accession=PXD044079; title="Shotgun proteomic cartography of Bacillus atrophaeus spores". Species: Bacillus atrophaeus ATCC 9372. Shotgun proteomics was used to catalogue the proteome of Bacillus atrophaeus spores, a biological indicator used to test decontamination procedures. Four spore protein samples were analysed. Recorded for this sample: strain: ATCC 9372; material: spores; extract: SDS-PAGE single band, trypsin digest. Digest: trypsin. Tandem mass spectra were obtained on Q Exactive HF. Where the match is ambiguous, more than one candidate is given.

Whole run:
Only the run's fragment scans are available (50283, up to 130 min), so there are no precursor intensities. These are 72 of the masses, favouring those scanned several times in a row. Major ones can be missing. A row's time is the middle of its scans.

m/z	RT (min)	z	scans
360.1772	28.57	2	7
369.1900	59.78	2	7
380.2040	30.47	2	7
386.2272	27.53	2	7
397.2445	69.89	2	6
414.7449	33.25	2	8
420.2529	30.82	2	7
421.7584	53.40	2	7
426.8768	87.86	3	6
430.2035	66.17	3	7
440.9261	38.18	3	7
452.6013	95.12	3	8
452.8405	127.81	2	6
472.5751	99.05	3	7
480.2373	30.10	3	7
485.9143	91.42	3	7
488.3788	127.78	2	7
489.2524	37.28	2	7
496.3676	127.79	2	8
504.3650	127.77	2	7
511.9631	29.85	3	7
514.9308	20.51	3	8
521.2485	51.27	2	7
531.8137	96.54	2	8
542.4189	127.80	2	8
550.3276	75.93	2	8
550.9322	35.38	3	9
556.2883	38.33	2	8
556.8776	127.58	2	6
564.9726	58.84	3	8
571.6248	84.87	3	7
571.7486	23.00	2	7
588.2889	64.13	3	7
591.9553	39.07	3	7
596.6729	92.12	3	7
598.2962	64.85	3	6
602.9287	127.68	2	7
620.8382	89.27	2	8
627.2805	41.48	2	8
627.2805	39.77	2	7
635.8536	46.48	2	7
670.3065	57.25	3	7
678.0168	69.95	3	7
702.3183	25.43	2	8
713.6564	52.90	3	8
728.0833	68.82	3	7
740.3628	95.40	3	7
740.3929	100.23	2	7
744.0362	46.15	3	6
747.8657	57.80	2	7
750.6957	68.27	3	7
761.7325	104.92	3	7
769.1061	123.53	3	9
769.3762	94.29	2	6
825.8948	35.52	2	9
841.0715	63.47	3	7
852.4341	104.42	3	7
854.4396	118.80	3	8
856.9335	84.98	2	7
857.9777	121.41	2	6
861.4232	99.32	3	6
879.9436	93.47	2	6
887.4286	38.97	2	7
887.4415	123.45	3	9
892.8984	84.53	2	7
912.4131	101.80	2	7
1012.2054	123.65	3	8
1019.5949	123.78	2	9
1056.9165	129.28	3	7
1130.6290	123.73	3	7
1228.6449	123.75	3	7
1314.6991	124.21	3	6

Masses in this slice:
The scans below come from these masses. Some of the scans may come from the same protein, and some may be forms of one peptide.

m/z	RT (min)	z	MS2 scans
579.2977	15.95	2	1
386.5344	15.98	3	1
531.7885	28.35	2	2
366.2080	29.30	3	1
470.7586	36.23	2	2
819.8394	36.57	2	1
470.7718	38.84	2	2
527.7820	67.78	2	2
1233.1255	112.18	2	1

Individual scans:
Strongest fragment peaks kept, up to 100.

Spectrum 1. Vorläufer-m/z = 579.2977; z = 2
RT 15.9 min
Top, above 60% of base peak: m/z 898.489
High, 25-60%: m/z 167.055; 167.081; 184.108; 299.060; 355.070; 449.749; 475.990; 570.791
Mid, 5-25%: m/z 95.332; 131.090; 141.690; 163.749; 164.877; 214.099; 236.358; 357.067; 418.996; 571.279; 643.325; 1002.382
Peptide: QMPGHFGQKK
Probability: 0.60
Peak identities: 898.489 = y8, 449.749 = y8++, 570.791 = prec-NH3++

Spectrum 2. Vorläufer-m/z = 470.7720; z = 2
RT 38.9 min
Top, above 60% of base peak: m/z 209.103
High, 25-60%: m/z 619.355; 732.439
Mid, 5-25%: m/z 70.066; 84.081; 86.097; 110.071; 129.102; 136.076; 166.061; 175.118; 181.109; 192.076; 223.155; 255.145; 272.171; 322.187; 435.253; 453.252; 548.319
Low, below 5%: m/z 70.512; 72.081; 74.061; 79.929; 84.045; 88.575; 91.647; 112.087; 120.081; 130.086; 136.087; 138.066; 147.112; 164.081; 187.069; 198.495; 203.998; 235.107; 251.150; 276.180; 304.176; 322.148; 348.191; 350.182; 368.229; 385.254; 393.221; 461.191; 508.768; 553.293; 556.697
Peptide: AHIAYIPR
Probability: 0.99
Peak identities: 175.118 = y1 +R, 272.171 = y2 +P, 385.254 = y3 +I, 548.319 = y4 +Y, 619.355 = y5 +A, 732.439 = y6 +I, 435.253 = y7++ +H, 209.103 = b2 +AH, 322.187 = b3 +I, 393.221 = b4 +A, 255.145 = y2-NH3, 368.229 = y3-NH3, 304.176 = b3-H2O, 181.109 = a2, 223.155 = int HI-CO, 235.107 = int AY, 251.150 = int HI, 348.191 = int IAY, 70.066 = imm P, 86.097 = imm L/I, 110.071 = imm H, 112.087 = imm R-NH3, 136.076 = imm Y

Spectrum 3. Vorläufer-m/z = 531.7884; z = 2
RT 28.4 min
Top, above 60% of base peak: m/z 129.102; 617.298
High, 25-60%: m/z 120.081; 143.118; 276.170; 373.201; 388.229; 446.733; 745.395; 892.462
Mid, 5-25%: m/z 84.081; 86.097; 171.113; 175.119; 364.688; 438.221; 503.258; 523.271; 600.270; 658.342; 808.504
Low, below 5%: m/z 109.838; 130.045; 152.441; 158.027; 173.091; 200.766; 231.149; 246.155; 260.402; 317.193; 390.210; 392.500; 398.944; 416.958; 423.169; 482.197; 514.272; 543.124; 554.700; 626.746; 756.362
Peptide: GIFKNDAAAR
Probability: 0.99
Peak identities: 175.119 = y1 +R, 246.155 = y2 +A, 317.193 = y3 +A, 388.229 = y4 +A, 503.258 = y5 +D, 617.298 = y6 +N, 745.395 = y7 +K, 373.201 = y7++, 892.462 = y8 +F, 446.733 = y8++, 171.113 = b2 +GI, 600.270 = y6-NH3, 438.221 = y8-NH3++, 364.688 = b7-H2O++, 143.118 = a2, 523.271 = prec-NH3++, 276.170 = int FK, 390.210 = int FKN, 84.081 = imm K-NH3, 86.097 = imm L/I, 120.081 = imm F

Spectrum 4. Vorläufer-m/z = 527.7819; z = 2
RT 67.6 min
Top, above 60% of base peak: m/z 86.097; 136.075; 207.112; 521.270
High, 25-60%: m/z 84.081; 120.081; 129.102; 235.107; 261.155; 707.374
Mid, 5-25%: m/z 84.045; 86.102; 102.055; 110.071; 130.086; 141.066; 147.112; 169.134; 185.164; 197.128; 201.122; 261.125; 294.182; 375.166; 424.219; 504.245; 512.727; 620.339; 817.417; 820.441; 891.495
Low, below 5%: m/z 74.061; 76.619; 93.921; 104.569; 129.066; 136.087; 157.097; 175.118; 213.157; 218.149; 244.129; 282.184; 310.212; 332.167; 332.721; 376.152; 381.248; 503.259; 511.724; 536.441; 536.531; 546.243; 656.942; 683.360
Peptide: YAISVPYNK
Probability: 0.99
Peak identities: 147.112 = y1 +K, 261.155 = y2 +N, 424.219 = y3 +Y, 521.270 = y4 +P, 620.339 = y5 +V, 707.374 = y6 +S, 891.495 = y8 +AI, 235.107 = b2 +YA, 129.102 = y1-H2O, 130.086 = y1-NH3, 244.129 = y2-NH3, 503.259 = y4-H2O, 504.245 = y4-NH3, 207.112 = a2, 169.134 = int VP-CO, 197.128 = int VP, 201.122 = int IS, 261.125 = int PY, 375.166 = int PYN, 84.081 = imm K-NH3, 86.097 = imm L/I, 136.075 = imm Y

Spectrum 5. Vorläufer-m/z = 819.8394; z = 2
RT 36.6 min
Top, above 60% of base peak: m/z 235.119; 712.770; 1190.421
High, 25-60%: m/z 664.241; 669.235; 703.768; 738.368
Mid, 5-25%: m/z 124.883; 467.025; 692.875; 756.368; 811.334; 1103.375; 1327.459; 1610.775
Peptide: LTPHSSDDDDMSYR
Probability: 0.90
Peak identities: 1103.375 = y9, 1190.421 = y10 +S, 664.241 = y11++ +H, 712.770 = y12++ +P, 703.768 = y12-H2O++, 811.334 = prec-NH3++, 235.119 = int PH

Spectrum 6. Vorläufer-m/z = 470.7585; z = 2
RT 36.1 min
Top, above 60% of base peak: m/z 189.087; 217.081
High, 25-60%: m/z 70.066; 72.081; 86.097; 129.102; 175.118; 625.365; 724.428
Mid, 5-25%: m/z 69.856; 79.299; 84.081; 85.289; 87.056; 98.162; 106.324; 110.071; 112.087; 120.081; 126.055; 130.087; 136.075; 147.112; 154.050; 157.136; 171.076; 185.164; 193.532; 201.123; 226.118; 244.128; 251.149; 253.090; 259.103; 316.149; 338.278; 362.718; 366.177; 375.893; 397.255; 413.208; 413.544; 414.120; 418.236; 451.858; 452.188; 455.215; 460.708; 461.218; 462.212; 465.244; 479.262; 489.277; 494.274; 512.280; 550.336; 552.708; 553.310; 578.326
Peptide: SEVLDHIK
Probability: 0.99
Peak identities: 147.112 = y1 +K, 397.255 = y3 +HI, 512.280 = y4 +D, 625.365 = y5 +L, 724.428 = y6 +V, 362.718 = y6++, 217.081 = b2 +SE, 316.149 = b3 +V, 129.102 = y1-H2O, 130.087 = y1-NH3, 494.274 = y4-H2O, 418.236 = y7-H2O++, 189.087 = a2, 251.149 = int HI, 253.090 = int DH, 366.177 = int LDH, 465.244 = int VLDH, 479.262 = int LDHI, 72.081 = imm V, 84.081 = imm K-NH3, 86.097 = imm L/I, 110.071 = imm H

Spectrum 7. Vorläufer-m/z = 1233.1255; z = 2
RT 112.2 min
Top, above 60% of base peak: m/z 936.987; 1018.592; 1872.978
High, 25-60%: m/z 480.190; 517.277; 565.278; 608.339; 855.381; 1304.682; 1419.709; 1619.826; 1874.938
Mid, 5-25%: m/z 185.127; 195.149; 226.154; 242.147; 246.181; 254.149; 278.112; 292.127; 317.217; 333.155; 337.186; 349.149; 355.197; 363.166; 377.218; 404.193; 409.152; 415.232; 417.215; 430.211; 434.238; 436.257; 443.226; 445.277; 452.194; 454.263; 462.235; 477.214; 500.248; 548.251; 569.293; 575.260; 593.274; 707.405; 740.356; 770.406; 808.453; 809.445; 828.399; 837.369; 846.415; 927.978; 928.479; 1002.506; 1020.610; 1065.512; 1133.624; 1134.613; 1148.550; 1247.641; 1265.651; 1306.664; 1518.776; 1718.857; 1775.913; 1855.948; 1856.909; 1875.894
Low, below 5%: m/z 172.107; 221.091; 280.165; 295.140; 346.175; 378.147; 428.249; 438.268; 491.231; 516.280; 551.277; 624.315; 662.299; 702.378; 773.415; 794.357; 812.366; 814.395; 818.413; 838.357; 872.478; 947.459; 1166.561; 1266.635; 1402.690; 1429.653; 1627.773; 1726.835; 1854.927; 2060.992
Peptide: AIGYGMPGVTVDGNDPLTVYQAVK
Probability: 0.99
Peak identities: 246.181 = y2 +VK, 317.217 = y3 +A, 445.277 = y4 +Q, 608.339 = y5 +Y, 707.405 = y6 +V, 808.453 = y7 +T, 1018.592 = y9 +PL, 1133.624 = y10 +D, 1304.682 = y12 +GN, 1419.709 = y13 +D, 1518.776 = y14 +V, 1619.826 = y15 +T, 1775.913 = y17 +GV, 1872.978 = y18 +P, 936.987 = y18++, 1002.506 = y19++ +M, 185.127 = b2 +AI, 242.147 = b3 +G, 462.235 = b5 +YG, 593.274 = b6 +M, 846.415 = b9 +PGV, 947.459 = b10 +T, 428.249 = y4-NH3, 1402.690 = y13-NH3, 1855.948 = y18-NH3, 927.978 = y18-H2O++, 928.479 = y18-NH3++, 575.260 = b6-H2O, 828.399 = b9-H2O, 1429.653 = b15-H2O, 434.238 = a5, 565.278 = a6, 221.091 = int GY, 254.149 = int PGV, 278.112 = int GYG, 292.127 = int YQ, 355.197 = int PGVT, 363.166 = int YQA, 409.152 = int GYGM, 454.263 = int PGVTV, 569.293 = int PGVTVD, 702.378 = int PLTVYQ

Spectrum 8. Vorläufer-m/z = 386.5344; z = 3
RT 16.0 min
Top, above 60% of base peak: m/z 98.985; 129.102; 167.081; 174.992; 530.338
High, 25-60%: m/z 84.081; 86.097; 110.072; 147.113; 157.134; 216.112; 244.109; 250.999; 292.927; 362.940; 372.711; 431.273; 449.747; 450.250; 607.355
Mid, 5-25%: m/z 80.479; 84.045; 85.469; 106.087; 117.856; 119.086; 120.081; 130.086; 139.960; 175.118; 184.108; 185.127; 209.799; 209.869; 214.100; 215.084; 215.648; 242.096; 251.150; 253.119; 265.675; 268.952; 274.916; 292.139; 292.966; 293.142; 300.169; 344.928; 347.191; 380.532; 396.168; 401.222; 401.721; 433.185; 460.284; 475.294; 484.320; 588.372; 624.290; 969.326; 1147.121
Peptide: QMPGHFGQKK
Probability: 0.99
Peak identities: 147.113 = y1 +K, 460.284 = y4 +GQK, 607.355 = y5 +F, 372.711 = y6++ +H, 401.222 = y7++ +G, 449.747 = y8++ +P, 300.169 = y8+++, 129.102 = y1-H2O, 130.086 = y1-NH3, 242.096 = b2-H2O, 396.168 = b4-H2O, 380.532 = prec-H2O+++, 84.045 = imm Q-NH3, 84.081 = imm K-NH3, 110.072 = imm H, 120.081 = imm F, 450.250 = y8++ M+1

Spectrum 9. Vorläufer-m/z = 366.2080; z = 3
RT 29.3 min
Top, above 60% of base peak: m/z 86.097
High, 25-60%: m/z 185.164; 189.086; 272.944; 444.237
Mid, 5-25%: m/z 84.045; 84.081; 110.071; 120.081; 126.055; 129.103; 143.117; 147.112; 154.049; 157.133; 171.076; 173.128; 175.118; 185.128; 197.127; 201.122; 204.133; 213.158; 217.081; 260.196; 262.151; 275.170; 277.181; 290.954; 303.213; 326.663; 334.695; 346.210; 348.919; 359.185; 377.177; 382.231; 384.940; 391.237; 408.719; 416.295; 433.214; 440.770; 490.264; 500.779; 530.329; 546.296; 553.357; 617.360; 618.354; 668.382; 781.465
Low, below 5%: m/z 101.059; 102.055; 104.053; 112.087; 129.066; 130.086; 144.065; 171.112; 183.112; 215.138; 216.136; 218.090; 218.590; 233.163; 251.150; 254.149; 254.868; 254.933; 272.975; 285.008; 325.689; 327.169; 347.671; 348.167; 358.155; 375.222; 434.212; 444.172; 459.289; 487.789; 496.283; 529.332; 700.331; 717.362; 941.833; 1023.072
Against scan 6, this peptide measures about 156.10 Da heavier. The peaks in common include that scan's b2. Moved by the same mass, divided by the ion's charge: scan 6's y1 to 303.213 (y2 here), y3 to 553.357 (y4 here), y4 to 668.382 (y5 here), y5 to 781.465 (y6 here), y6++ to 440.770 (y7++ here).
Peptide: SEVLDHIKR
Probability: 0.99
Peak identities: 175.118 = y1 +R, 303.213 = y2 +K, 416.295 = y3 +I, 553.357 = y4 +H, 277.181 = y4++, 668.382 = y5 +D, 334.695 = y5++, 781.465 = y6 +L, 391.237 = y6++, 440.770 = y7++ +V, 217.081 = b2 +SE, 325.689 = y5-H2O++, 382.231 = y6-H2O++, 496.283 = y8-H2O++, 189.086 = a2, 84.045 = imm E-H2O, 84.081 = imm K-NH3, 86.097 = imm L/I, 102.055 = imm E, 110.071 = imm H, 112.087 = imm R-NH3

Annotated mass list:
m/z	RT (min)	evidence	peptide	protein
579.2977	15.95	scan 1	QMPGHFGQKK (uncertain)	2-oxoisovalerate dehydrogenase subunit alpha (A0ABM5LYH4), if the peptide is right
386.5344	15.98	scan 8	QMPGHFGQKK	2-oxoisovalerate dehydrogenase subunit alpha (A0ABM5LYH4)
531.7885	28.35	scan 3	GIFKNDAAAR	folE
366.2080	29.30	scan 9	SEVLDHIKR	folE
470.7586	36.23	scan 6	SEVLDHIK	folE
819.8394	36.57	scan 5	LTPHSSDDDDMSYR	2-oxoisovalerate dehydrogenase subunit alpha (A0ABM5LYH4)
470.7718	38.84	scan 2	AHIAYIPR	folE
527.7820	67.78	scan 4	YAISVPYNK	2-oxoisovalerate dehydrogenase subunit alpha (A0ABM5LYH4)
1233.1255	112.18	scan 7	AIGYGMPGVTVDGNDPLTVYQAVK	2-oxoisovalerate dehydrogenase subunit alpha (A0ABM5LYH4)

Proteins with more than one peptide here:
- Scans 2, 3, 6 and 9: 4 peptides of GTP cyclohydrolase 1 (folE, A0ABM5LY39). These scans cover residues 89-96 and 170-188 of its 190 residues.
- Scans 4, 5, 7 and 8: 4 peptides of 2-oxoisovalerate dehydrogenase subunit alpha (BATR1942_10330, A0ABM5LYH4). These scans cover residues 106-115, 185-193, 204-227 and 249-262 of its 330 residues. Scan 1 may belong here too.